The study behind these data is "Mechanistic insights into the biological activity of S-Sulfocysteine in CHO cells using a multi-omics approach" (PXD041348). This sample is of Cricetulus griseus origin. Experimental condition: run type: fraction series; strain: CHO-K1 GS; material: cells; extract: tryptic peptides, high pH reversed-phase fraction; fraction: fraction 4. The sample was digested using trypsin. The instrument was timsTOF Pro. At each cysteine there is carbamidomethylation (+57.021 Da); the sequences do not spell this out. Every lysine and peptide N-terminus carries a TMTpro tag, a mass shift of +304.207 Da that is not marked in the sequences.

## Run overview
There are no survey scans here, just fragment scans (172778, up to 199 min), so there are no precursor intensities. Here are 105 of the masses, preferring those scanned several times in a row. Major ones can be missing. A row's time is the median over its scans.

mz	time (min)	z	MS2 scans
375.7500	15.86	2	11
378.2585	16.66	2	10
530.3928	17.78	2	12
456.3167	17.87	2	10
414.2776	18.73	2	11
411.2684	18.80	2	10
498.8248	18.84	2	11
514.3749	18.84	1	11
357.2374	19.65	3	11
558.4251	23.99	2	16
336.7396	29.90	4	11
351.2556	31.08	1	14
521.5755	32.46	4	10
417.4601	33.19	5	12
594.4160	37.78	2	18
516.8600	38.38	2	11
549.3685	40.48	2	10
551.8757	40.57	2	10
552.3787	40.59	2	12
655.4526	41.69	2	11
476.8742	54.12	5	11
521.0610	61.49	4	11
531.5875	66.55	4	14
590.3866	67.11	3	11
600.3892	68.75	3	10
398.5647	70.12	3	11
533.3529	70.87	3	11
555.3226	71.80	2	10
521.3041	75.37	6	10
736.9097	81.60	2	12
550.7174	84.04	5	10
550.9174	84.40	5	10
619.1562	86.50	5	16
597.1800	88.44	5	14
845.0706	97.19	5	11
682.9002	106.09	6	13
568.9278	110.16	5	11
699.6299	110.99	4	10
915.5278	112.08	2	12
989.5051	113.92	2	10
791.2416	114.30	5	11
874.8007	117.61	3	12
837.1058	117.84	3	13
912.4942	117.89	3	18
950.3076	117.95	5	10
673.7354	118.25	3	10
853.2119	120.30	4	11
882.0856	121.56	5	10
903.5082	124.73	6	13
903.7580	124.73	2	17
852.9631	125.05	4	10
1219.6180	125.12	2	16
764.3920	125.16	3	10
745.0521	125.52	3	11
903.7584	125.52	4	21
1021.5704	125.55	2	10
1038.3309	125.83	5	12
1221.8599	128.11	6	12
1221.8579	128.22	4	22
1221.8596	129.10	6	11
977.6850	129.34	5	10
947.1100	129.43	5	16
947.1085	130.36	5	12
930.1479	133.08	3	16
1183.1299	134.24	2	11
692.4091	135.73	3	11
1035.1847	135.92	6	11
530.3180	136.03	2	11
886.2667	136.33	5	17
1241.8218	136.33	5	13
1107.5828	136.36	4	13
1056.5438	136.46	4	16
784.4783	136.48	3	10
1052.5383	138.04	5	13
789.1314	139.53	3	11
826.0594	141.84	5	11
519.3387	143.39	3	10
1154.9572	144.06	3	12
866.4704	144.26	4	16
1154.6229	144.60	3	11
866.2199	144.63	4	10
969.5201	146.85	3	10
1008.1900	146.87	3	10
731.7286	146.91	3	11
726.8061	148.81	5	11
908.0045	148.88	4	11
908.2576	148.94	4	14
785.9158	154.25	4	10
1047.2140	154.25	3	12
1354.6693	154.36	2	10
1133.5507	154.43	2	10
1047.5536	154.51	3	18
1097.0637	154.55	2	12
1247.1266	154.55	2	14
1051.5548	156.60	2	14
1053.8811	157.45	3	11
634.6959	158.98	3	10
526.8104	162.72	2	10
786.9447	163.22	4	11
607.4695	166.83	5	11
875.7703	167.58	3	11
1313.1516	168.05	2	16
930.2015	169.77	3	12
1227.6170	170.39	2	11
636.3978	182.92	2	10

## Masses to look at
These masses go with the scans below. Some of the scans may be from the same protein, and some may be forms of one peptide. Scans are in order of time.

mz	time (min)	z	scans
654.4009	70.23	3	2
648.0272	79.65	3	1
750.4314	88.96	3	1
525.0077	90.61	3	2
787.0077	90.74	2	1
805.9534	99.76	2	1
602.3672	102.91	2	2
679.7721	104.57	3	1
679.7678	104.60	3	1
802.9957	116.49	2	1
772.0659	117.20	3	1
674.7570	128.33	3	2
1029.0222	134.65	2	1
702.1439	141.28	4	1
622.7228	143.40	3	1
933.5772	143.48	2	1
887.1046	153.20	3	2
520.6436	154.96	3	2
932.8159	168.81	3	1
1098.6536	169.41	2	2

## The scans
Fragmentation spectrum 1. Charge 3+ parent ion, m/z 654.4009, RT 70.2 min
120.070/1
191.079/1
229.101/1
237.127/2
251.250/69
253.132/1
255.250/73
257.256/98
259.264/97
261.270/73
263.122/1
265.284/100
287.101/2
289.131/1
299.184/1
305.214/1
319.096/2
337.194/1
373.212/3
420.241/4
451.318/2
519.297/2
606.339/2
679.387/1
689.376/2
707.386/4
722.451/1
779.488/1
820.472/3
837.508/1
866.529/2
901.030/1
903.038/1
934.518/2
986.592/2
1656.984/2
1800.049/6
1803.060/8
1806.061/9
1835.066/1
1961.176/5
Assigned peaks:
451.318  y1 +K
420.241  b1 +D
606.339  b3 +VS
707.386  b4 +T
820.472  b5 +L
934.518  b6 +N
689.376  b4-H2O
1961.176  parent
305.214  intact tag
Interpretation: DVSTLNSGKK
Match confidence: 90%
Other possibilities: none found
From: Dolichyl-diphosphooligosaccharide--protein glycosyltransferase subunit 1 (Rpn1, G3HID0)

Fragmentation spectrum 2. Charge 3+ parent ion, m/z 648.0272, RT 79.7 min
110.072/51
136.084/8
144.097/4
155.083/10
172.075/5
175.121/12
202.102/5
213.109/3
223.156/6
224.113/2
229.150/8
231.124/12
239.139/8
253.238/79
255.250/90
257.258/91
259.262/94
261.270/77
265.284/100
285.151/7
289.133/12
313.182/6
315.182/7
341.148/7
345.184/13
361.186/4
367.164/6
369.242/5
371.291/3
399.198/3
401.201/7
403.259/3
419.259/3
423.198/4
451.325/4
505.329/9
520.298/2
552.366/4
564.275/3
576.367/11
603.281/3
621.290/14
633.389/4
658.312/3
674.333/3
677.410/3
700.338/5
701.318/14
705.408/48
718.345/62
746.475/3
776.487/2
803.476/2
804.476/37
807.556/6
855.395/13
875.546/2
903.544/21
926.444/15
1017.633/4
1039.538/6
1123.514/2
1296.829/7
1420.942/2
Assigned peaks:
175.121  y1 +R
564.275  y6
621.290  y7 +G
718.345  y8 +P
855.395  y9 +H
926.444  y10 +A
1039.538  y11 +L
505.329  b2 +VT
576.367  b3 +A
705.408  b4 +E
804.476  b5 +V
903.544  b6 +V
345.184  y3-H2O
603.281  y7-H2O
700.338  y8-H2O
701.318  y8-NH3
677.410  a4
776.487  a5
875.546  a6
401.201  TAEV internal
110.072  imm H
Interpretation: VTAEVVLAHPGGGSTSR
Match confidence: 99%
Other possibilities: none found
From: Dolichyl-diphosphooligosaccharide--protein glycosyltransferase subunit 1 (Rpn1, G3HID0)

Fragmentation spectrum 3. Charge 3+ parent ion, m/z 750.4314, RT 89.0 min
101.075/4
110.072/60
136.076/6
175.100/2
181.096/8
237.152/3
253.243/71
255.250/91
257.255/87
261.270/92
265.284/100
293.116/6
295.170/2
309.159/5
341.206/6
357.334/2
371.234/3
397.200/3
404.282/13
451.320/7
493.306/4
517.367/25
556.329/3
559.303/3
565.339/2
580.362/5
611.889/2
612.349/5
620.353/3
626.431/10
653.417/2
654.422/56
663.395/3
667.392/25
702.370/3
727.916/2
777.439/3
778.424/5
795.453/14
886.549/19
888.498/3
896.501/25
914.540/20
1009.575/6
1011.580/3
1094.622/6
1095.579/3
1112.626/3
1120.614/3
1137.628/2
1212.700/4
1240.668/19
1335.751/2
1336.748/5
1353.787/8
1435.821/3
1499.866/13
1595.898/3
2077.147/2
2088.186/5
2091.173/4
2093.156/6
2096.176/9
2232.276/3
Assigned peaks:
451.320  y1 +K
580.362  y2 +E
667.392  y3 +S
795.453  y4 +Q
896.501  y5 +T
1009.575  y6 +I
1137.628  y7 +Q
1335.751  y9 +PT
404.282  b1 +V
517.367  b2 +L
654.422  b3 +H
914.540  b5 +PY
1011.580  b6 +P
1112.626  b7 +T
1353.787  b9 +QI
727.916  b10^2 +T
777.439  y4-H2O
778.424  y4-NH3
1120.614  y7-NH3
1094.622  b7-H2O
612.349  b8-NH3^2
1336.748  b9-NH3
626.431  a3
886.549  a5
110.072  imm H
136.076  imm Y
Interpretation: VLHPYPTQITQSEK
Match confidence: 99%
Other possibilities: none found
From: Dolichyl-diphosphooligosaccharide--protein glycosyltransferase subunit 1 (Rpn1, G3HID0)

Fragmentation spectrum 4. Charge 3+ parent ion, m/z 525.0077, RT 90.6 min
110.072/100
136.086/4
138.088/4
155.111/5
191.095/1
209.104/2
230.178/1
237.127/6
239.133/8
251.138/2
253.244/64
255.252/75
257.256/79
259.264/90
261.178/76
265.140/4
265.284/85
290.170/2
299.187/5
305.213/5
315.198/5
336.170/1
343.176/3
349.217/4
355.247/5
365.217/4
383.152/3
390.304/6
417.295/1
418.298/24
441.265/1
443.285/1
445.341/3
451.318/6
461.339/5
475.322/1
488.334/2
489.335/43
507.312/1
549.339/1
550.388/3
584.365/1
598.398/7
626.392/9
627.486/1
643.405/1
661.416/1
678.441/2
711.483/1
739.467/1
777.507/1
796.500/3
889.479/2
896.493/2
Assigned peaks:
451.318  y1 +K
550.388  y2 +V
678.441  y3 +Q
777.507  y4 +V
418.298  b1 +L
489.335  b2 +A
626.392  b3 +H
739.467  b4 +L
796.500  b5 +G
661.416  y3-NH3
390.304  a1
461.339  a2
598.398  a3
711.483  a4
110.072  imm H
305.213  intact tag
Interpretation: LAHLGVQVK
Match confidence: 99%
Other possibilities: none found
From: Dolichyl-diphosphooligosaccharide--protein glycosyltransferase subunit 1 (Rpn1, G3HID0)

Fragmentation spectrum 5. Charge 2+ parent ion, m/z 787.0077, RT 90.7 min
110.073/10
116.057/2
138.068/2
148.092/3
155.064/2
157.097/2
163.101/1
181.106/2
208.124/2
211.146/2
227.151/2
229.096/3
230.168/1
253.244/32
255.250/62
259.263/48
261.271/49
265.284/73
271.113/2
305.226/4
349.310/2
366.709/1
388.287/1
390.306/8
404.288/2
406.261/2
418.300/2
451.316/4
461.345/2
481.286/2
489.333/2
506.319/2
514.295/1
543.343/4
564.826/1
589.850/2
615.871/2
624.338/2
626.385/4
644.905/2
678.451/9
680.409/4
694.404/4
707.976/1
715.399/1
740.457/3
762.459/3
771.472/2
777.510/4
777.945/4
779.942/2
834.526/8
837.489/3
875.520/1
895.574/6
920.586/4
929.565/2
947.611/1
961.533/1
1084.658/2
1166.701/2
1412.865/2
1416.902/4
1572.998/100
The same neutral mass as scan 4, in a different charge state and at about the same time. Recurring here: scan 4's b1, b2, b3, y1, y3 and y4.
Assigned peaks:
451.316  y1 +K
678.451  y3 +QV
777.510  y4 +V
834.526  y5 +G
947.611  y6 +L
1084.658  y7 +H
418.300  b1 +L
489.333  b2 +A
626.385  b3 +H
895.574  b6 +LGV
390.306  a1
461.345  a2
1572.998  parent
110.073  imm H
Interpretation: LAHLGVQVK
Match confidence: 90%
Other possibilities: none found
From: Dolichyl-diphosphooligosaccharide--protein glycosyltransferase subunit 1 (Rpn1, G3HID0)

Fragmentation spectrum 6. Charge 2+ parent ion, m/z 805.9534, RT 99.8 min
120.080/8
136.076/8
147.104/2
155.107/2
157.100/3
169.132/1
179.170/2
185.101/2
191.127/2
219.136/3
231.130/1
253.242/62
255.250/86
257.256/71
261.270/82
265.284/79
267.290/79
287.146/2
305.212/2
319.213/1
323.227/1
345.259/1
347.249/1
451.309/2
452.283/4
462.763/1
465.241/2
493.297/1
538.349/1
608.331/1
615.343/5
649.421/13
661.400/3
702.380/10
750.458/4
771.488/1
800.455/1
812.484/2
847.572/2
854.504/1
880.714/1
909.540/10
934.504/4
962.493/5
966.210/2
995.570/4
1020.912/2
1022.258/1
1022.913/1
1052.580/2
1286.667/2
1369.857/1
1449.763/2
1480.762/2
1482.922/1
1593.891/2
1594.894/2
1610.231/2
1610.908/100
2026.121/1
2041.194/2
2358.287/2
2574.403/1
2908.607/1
Assigned peaks:
649.421  y3 +PTK
812.484  y4 +Y
909.540  y5 +P
452.283  b1 +F
615.343  b2 +Y
702.380  b3 +S
962.493  b5 +PY
934.504  a5
1610.908  parent
120.080  imm F
136.076  imm Y
305.212  intact tag
Interpretation: FYSPYPTK
Match confidence: 75%
Other possibilities: other - 25%
From: Dolichyl-diphosphooligosaccharide--protein glycosyltransferase subunit 1 (Rpn1, G3HID0), if the peptide is right

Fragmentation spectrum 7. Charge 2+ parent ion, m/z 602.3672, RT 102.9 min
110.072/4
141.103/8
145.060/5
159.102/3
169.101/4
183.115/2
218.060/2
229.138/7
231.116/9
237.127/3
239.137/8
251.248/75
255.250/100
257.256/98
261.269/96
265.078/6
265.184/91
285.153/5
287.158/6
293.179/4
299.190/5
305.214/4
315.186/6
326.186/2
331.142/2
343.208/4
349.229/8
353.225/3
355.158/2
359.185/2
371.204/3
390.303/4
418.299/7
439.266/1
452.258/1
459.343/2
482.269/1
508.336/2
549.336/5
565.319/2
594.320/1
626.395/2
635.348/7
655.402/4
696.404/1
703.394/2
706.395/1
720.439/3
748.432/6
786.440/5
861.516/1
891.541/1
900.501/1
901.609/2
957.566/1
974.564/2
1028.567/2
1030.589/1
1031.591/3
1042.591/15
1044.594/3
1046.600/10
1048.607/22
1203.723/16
Assigned peaks:
343.208  y3 +PAR
626.395  y6 +GIL
418.299  b1 +L
635.348  b3 +CG
748.432  b4 +I
861.516  b5 +L
439.266  y4-NH3
390.303  a1
720.439  a4
1203.723  parent
305.214  intact tag
Interpretation: LCGILPAR
Match confidence: 90%
Other possibilities: none found
From: Nucleoplasmin-3 (Npm3, A0A8C2M291)

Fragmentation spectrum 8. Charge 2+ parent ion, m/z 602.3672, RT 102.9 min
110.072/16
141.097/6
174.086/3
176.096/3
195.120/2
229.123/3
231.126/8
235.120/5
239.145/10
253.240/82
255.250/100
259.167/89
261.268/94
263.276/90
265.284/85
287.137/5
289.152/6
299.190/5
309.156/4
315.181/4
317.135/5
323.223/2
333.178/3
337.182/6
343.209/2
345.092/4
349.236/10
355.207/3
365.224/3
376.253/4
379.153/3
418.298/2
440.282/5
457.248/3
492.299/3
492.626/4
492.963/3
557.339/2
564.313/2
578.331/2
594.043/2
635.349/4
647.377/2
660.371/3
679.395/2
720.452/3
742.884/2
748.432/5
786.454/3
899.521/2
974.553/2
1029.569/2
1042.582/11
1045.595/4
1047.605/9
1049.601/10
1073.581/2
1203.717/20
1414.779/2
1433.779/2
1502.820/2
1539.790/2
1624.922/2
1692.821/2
Same precursor as scan 7 and at about the same time. The peaks in common include scan 7's b1, b3, b4 and y3.
Assigned peaks:
343.209  y3 +PAR
418.298  b1 +L
578.331  b2 +C
635.349  b3 +G
748.432  b4 +I
1203.717  parent
Interpretation: LCGILPAR
Match confidence: 90%
Other possibilities: none found
From: Nucleoplasmin-3 (Npm3, A0A8C2M291)

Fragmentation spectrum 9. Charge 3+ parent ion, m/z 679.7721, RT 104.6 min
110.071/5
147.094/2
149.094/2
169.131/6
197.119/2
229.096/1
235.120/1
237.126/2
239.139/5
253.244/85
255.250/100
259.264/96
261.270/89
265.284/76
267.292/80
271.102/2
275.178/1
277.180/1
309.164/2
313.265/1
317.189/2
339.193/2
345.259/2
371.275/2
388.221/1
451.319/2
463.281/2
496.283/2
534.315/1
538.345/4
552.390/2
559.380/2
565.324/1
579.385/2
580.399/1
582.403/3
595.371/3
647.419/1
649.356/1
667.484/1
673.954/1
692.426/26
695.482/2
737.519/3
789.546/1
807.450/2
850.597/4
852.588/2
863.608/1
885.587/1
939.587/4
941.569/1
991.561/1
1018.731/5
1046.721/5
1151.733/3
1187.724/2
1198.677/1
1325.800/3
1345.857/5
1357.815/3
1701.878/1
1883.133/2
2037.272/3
Assigned peaks:
451.319  y1 +K
538.345  y2 +S
595.371  y3 +G
692.426  y4 +P
807.450  y5 +D
991.561  y7 +AL
496.283  y7^2
737.519  b1 +K
850.597  b2 +L
1046.721  b4 +PV
559.380  b5^2 +A
1345.857  b7 +LD
2037.272  parent
Interpretation: KLPVALDPGSK
Match confidence: 90%
Other possibilities: none found
From: Dolichyl-diphosphooligosaccharide--protein glycosyltransferase subunit 1 (Rpn1, G3HID0)

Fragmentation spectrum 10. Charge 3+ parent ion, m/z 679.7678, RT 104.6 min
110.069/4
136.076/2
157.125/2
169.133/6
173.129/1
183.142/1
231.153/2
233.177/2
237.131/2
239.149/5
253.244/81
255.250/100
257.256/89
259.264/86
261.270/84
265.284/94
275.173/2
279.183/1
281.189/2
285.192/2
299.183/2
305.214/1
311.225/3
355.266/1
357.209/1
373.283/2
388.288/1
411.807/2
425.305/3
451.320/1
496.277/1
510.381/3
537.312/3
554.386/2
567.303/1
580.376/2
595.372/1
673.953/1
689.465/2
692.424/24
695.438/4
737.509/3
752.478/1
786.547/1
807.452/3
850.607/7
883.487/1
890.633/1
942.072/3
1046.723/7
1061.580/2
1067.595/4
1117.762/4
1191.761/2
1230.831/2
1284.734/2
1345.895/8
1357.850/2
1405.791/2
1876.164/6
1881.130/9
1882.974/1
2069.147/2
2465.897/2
The same precursor as scan 9 and at about the same time. Shared peaks include scan 9's b1, b2, b4, y1, y3, y4 and y5.
Assigned peaks:
451.320  y1 +K
595.372  y3 +GS
692.424  y4 +P
807.452  y5 +D
737.509  b1 +K
850.607  b2 +L
1046.723  b4 +PV
1117.762  b5 +A
1230.831  b6 +L
537.312  y8-NH3^2
305.214  intact tag
Interpretation: KLPVALDPGSK
Match confidence: 90%
Other possibilities: none found
From: Dolichyl-diphosphooligosaccharide--protein glycosyltransferase subunit 1 (Rpn1, G3HID0)

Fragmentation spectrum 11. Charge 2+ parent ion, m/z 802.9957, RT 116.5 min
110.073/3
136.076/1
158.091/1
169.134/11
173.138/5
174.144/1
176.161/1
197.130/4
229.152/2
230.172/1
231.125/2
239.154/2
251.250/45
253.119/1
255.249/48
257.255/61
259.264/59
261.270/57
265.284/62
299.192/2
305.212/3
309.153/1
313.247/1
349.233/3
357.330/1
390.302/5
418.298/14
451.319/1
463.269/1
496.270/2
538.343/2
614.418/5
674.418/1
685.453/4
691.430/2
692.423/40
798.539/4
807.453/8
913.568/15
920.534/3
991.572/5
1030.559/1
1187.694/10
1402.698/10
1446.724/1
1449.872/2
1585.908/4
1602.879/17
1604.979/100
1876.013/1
Compared with scan 10, the neutral mass is about 432.30 Da lighter. Recurring here: scan 10's y1, y4 and y5. Shifted by that mass: that scan's b2 to 418.298 (b1 here), b4 to 614.418 (b3 here), b5 to 685.453 (b4 here), b6 to 798.539 (b5 here).
Assigned peaks:
451.319  y1 +K
692.423  y4 +PGS
807.453  y5 +D
920.534  y6 +L
991.572  y7 +A
1187.694  y9 +PV
418.298  b1 +L
614.418  b3 +PV
685.453  b4 +A
798.539  b5 +L
913.568  b6 +D
674.418  y4-H2O
390.302  a1
1604.979  parent
305.212  intact tag
Interpretation: LPVALDPGSK
Match confidence: 99%
Other possibilities: none found
From: Dolichyl-diphosphooligosaccharide--protein glycosyltransferase subunit 1 (Rpn1, G3HID0)

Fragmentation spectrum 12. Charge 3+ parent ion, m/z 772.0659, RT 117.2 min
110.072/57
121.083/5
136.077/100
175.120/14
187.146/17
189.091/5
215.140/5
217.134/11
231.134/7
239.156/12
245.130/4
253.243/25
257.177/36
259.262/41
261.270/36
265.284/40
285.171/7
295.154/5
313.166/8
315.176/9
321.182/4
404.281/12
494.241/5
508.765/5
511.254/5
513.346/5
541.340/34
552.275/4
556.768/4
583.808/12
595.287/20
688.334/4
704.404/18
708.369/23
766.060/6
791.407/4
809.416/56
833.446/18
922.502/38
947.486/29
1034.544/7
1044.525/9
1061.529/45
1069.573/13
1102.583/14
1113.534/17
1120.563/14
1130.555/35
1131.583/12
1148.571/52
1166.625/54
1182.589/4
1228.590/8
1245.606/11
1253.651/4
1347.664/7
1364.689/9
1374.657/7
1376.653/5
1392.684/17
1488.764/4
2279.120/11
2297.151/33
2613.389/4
Assigned peaks:
175.120  y1 +R
494.241  y4 +SMT
595.287  y5 +T
708.369  y6 +I
809.416  y7 +T
922.502  y8 +L
1069.573  y9 +F
1166.625  y10 +P
583.808  y10^2
1253.651  y11 +S
404.281  b1 +V
541.340  b2 +H
704.404  b3 +Y
833.446  b4 +E
947.486  b5 +N
1061.529  b6 +N
1148.571  b7 +S
1245.606  b8 +P
1392.684  b9 +F
791.407  y7-H2O
1130.555  b7-H2O
1228.590  b8-NH3
1374.657  b9-H2O
688.334  b9-NH3^2
513.346  a2
1120.563  a7
1364.689  a9
766.060  parent-H2O^3
215.140  LT internal
217.134  PF-CO internal
245.130  PF internal
110.072  imm H
136.077  imm Y
Interpretation: VHYENNSPFLTITSMTR
Match confidence: 99%
Other possibilities: none found
From: Dolichyl-diphosphooligosaccharide--protein glycosyltransferase subunit 1 (Rpn1, G3HID0)

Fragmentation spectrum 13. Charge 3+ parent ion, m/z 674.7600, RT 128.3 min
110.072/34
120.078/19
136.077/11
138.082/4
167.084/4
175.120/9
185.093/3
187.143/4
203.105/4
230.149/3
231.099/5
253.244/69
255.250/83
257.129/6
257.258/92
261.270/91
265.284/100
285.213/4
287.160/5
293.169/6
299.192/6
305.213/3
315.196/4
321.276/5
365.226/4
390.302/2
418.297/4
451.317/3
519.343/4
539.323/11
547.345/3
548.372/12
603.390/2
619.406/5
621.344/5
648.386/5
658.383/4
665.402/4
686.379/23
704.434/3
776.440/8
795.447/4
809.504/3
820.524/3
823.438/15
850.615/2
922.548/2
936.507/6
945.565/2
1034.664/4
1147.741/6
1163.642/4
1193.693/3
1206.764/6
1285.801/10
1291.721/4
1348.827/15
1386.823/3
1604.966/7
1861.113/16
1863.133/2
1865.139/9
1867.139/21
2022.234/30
Assigned peaks:
175.120  y1 +R
820.524  y4 +VNK
1034.664  y6 +TL
1147.741  y7 +L
1604.966  y11
418.297  b1 +I
519.343  b2 +T
648.386  b3 +E
776.440  b4 +Q
704.434  y3-NH3
390.302  a1
305.213  intact tag
Interpretation: ITEQVLTLVNKR
Match confidence: 90%
Other possibilities: none found
From: Dolichyl-diphosphooligosaccharide--protein glycosyltransferase subunit 1 (Rpn1, G3HID0)

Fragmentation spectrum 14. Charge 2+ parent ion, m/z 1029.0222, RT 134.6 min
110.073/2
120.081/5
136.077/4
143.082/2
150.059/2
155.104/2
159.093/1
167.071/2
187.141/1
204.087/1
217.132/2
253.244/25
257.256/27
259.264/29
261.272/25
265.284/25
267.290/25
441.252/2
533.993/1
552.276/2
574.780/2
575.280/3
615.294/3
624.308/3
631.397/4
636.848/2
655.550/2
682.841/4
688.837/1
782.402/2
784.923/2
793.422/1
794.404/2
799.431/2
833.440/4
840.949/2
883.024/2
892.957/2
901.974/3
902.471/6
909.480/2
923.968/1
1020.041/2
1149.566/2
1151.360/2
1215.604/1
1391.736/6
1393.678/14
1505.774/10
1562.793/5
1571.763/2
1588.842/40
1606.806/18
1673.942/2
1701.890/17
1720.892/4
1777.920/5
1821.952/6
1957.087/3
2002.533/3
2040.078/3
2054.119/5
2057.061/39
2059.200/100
Assigned peaks:
150.059  y1 +M
552.276  y5
909.480  y8 +PFL
833.440  b4
574.780  b7^2 +NNS
1505.774  b10 +PFL
1606.806  b11 +T
794.404  y7-H2O
1701.890  b12-H2O
901.974  b13-H2O^2
902.471  b13-NH3^2
110.073  imm H
120.081  imm F
136.077  imm Y
Interpretation: VHYENNSPFLTITSM
Match confidence: 45%
Other possibilities: other - 55%
From: Dolichyl-diphosphooligosaccharide--protein glycosyltransferase subunit 1 (Rpn1, G3HID0), if the peptide is right

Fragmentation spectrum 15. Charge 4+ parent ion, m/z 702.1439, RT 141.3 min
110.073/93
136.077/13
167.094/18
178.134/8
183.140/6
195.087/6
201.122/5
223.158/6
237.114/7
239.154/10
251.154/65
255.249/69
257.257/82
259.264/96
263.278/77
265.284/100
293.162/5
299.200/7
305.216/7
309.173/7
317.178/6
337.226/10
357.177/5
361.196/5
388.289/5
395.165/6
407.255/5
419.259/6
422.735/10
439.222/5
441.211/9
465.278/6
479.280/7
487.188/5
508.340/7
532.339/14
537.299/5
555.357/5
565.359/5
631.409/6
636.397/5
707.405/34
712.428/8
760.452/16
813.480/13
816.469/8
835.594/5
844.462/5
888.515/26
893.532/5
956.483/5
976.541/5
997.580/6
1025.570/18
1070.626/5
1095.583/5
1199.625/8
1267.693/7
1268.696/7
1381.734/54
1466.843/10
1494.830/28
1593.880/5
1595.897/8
Assigned peaks:
565.359  y2 +NK
712.428  y3 +F
813.480  y4 +T
976.541  y5 +Y
419.259  b1 +N
532.339  b2 +L
631.409  b3 +V
760.452  b4 +E
888.515  b5 +Q
1025.570  b6 +H
1381.734  b9 +IQD
1494.830  b10 +I
1593.880  b11 +V
1095.583  y6-H2O
997.580  a6
357.177  VEQ internal
395.165  EQH internal
110.073  imm H
136.077  imm Y
305.216  intact tag
Interpretation: NLVEQHIQDIVVHYTFNK
Match confidence: 99%
Other possibilities: none found
From: Dolichyl-diphosphooligosaccharide--protein glycosyltransferase subunit 1 (Rpn1, G3HID0)

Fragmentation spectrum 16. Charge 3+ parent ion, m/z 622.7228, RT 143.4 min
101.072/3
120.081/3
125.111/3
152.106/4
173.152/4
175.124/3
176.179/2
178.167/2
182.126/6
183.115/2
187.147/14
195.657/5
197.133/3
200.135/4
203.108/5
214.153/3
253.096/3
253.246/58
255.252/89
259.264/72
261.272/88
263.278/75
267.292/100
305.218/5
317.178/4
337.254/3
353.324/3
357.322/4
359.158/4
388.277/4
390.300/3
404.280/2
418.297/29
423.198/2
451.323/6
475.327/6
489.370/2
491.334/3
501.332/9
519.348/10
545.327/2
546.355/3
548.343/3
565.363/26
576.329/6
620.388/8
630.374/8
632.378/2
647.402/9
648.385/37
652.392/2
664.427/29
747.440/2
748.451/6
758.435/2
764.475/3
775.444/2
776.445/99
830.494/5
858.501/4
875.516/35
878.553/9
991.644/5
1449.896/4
Against scan 13, the neutral mass is about 156.11 Da lighter. Shared peaks include that scan's b1, b2, b3 and b4. Shifted by that mass: that scan's y4 to 664.427 (y3 here), y6 to 878.553 (y5 here), y7 to 991.644 (y6 here).
Assigned peaks:
451.323  y1 +K
565.363  y2 +N
664.427  y3 +V
878.553  y5 +TL
991.644  y6 +L
418.297  b1 +I
519.348  b2 +T
648.385  b3 +E
776.445  b4 +Q
875.516  b5 +V
548.343  y2-NH3
647.402  y3-NH3
501.332  b2-H2O
630.374  b3-H2O
758.435  b4-H2O
858.501  b5-NH3
390.300  a1
620.388  a3
748.451  a4
359.158  TEQ internal
101.072  imm Q
Interpretation: ITEQVLTLVNK
Match confidence: 99%
Other possibilities: none found
From: Dolichyl-diphosphooligosaccharide--protein glycosyltransferase subunit 1 (Rpn1, G3HID0)

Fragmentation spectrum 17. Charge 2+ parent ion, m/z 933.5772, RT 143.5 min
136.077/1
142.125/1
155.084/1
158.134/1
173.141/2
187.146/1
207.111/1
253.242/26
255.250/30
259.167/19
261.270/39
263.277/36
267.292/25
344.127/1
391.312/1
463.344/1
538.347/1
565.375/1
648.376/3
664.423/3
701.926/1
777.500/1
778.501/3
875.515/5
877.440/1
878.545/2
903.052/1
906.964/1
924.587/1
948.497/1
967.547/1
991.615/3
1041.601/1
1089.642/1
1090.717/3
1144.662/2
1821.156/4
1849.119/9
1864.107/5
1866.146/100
The same neutral mass as scan 16, in a different charge state and at about the same time. Shared peaks include scan 16's b3, b5, y3 and y5.
Assigned peaks:
664.423  y3 +VNK
777.500  y4 +L
878.545  y5 +T
1090.717  y7 +VL
648.376  b3 +ITE
875.515  b5 +QV
1089.642  b7 +LT
924.587  parent-H2O^2
1866.146  parent
Interpretation: ITEQVLTLVNK
Match confidence: 65%
Other possibilities: other - 35%
From: Dolichyl-diphosphooligosaccharide--protein glycosyltransferase subunit 1 (Rpn1, G3HID0), if the peptide is right

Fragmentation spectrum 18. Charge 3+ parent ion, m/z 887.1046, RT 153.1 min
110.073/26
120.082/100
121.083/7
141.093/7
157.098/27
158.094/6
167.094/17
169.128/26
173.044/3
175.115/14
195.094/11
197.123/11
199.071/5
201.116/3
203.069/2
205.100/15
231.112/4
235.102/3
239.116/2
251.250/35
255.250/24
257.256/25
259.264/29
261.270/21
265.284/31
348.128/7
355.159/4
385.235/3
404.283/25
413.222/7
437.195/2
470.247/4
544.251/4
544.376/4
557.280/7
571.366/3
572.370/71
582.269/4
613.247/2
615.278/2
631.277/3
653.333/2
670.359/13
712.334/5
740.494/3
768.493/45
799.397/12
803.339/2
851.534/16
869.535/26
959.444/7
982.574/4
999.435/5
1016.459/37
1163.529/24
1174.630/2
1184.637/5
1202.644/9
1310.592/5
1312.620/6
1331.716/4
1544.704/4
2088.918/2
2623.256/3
Assigned peaks:
413.222  y3 +HTR
470.247  y4 +G
557.280  y5 +S
670.359  y6 +L
799.397  y7 +E
959.444  y8 +C
1016.459  y9 +G
1163.529  y10 +F
582.269  y10^2
1310.592  y11 +F
1544.704  y13 +SF
404.283  b1 +V
572.370  b3 +PA
768.493  b5 +PV
869.535  b6 +T
1202.644  b9 +MDS
158.094  y1-NH3
653.333  y6-NH3
999.435  y9-NH3
851.534  b6-H2O
982.574  b7-H2O
1184.637  b9-H2O
1331.716  b10-H2O
544.376  a3
740.494  a5
239.116  HT internal
631.277  PVTMDS internal
110.073  imm H
120.082  imm F
Interpretation: VPAPVTMDSFFFGCELSGHTR
Match confidence: 99%
Other possibilities: none found
From: Nucleoplasmin-3 (Npm3, A0A8C2M291)

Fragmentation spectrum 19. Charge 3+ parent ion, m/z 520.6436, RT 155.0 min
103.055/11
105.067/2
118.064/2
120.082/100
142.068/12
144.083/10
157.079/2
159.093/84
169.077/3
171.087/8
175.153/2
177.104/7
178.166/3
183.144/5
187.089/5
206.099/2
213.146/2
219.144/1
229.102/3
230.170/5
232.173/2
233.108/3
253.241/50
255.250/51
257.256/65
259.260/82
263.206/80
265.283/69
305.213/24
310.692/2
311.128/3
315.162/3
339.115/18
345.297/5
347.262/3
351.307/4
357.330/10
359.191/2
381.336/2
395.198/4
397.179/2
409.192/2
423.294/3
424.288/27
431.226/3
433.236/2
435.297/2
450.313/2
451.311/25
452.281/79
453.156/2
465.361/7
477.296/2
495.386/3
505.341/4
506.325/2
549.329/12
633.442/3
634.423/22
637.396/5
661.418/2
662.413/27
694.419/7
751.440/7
Assigned peaks:
451.311  y1 +K
637.396  y2 +W
694.419  y3 +G
751.440  y4 +G
452.281  b1 +F
549.329  b2 +P
662.413  b3 +L
310.692  y2-NH3^2
424.288  a1
634.423  a3
120.082  imm F
159.093  imm W
305.213  intact tag
Interpretation: FPLFGGWK
Match confidence: 99%
Other possibilities: none found
From: Dolichyl-diphosphooligosaccharide--protein glycosyltransferase subunit 1 (Rpn1, G3HID0)

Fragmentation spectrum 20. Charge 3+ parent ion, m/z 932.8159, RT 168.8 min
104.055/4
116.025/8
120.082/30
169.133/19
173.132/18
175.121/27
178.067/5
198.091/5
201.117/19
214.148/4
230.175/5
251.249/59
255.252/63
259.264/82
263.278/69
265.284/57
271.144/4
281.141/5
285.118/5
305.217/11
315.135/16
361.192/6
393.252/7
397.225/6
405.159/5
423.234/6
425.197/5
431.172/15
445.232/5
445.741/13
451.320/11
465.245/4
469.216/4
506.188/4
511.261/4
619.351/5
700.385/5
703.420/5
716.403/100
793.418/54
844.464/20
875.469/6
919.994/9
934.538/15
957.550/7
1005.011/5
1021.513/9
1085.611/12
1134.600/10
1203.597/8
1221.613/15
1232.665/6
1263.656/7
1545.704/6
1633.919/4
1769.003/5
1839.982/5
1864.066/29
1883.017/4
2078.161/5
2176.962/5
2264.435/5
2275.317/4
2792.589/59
Assigned peaks:
175.121  y1 +R
423.234  y3 +TF
619.351  y5 +PV
716.403  y6 +P
844.464  y7 +Q
957.550  y8 +L
1085.611  y9 +Q
1232.665  y10 +F
793.418  b4
1021.513  b6 +PM
1134.600  b7 +L
1221.613  b8 +S
1203.597  b8-H2O
506.188  DDFQ internal
104.055  imm M
120.082  imm F
Interpretation: LSCQPMLSLDDFQLQPPVTFR
Match confidence: 99%
Other possibilities: none found
From: Nucleoplasmin-3 (Npm3, A0A8C2M291)

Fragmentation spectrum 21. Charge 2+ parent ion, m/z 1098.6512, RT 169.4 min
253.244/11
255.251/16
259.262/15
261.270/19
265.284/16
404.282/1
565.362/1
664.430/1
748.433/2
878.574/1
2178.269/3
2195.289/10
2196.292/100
Compared with scan 16, the neutral mass is about 330.14 Da heavier. Recurring here: scan 16's y2 and y3. Shifted by that mass: scan 16's b1 to 748.433 (b4 here).
Assigned peaks:
565.362  y2 +NK
664.430  y3 +V
404.282  b1 +V
748.433  b4 +ACI
2196.292  parent
Interpretation: VACITEQVLTLVNK
Match confidence: 90%
Other possibilities: none found
From: Dolichyl-diphosphooligosaccharide--protein glycosyltransferase subunit 1 (Rpn1, G3HID0)

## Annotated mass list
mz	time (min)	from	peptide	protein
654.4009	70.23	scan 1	DVSTLNSGKK	Rpn1
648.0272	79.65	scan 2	VTAEVVLAHPGGGSTSR	Rpn1
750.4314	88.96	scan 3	VLHPYPTQITQSEK	Rpn1
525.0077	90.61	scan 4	LAHLGVQVK	Rpn1
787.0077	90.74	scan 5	LAHLGVQVK	Rpn1
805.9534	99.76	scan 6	FYSPYPTK (uncertain)	Rpn1, if the peptide is right
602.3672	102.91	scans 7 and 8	LCGILPAR	Npm3
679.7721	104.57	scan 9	KLPVALDPGSK	Rpn1
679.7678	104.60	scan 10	KLPVALDPGSK	Rpn1
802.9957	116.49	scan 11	LPVALDPGSK	Rpn1
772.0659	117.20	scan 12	VHYENNSPFLTITSMTR	Rpn1
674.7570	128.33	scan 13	ITEQVLTLVNKR	Rpn1
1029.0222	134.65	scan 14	VHYENNSPFLTITSM (only a guess)	Rpn1, if the peptide is right
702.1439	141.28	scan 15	NLVEQHIQDIVVHYTFNK	Rpn1
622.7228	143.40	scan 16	ITEQVLTLVNK	Rpn1
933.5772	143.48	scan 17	ITEQVLTLVNK (uncertain)	Rpn1, if the peptide is right
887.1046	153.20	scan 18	VPAPVTMDSFFFGCELSGHTR	Npm3
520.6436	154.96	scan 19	FPLFGGWK	Rpn1
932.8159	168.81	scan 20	LSCQPMLSLDDFQLQPPVTFR	Npm3
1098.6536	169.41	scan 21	VACITEQVLTLVNK	Rpn1

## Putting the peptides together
- Scans 1, 2, 3, 4, 5, 9, 10, 11, 12, 13, 15, 16, 19 and 21: 12 peptides of Dolichyl-diphosphooligosaccharide--protein glycosyltransferase subunit 1 (Rpn1, G3HID0). These scans cover residues 51-67, 83-91, 118-128, 140-153, 218-234, 322-329, 417-434, 477-491 and 510-519 of its 609 residues. Scans 6, 14 and 17 may belong here too.
- Scans 7, 8, 18 and 20: 3 peptides of Nucleoplasmin-3 (Npm3, A0A8C2M291). These scans cover residues 28-48, 103-123 and 162-169 of its 175 residues.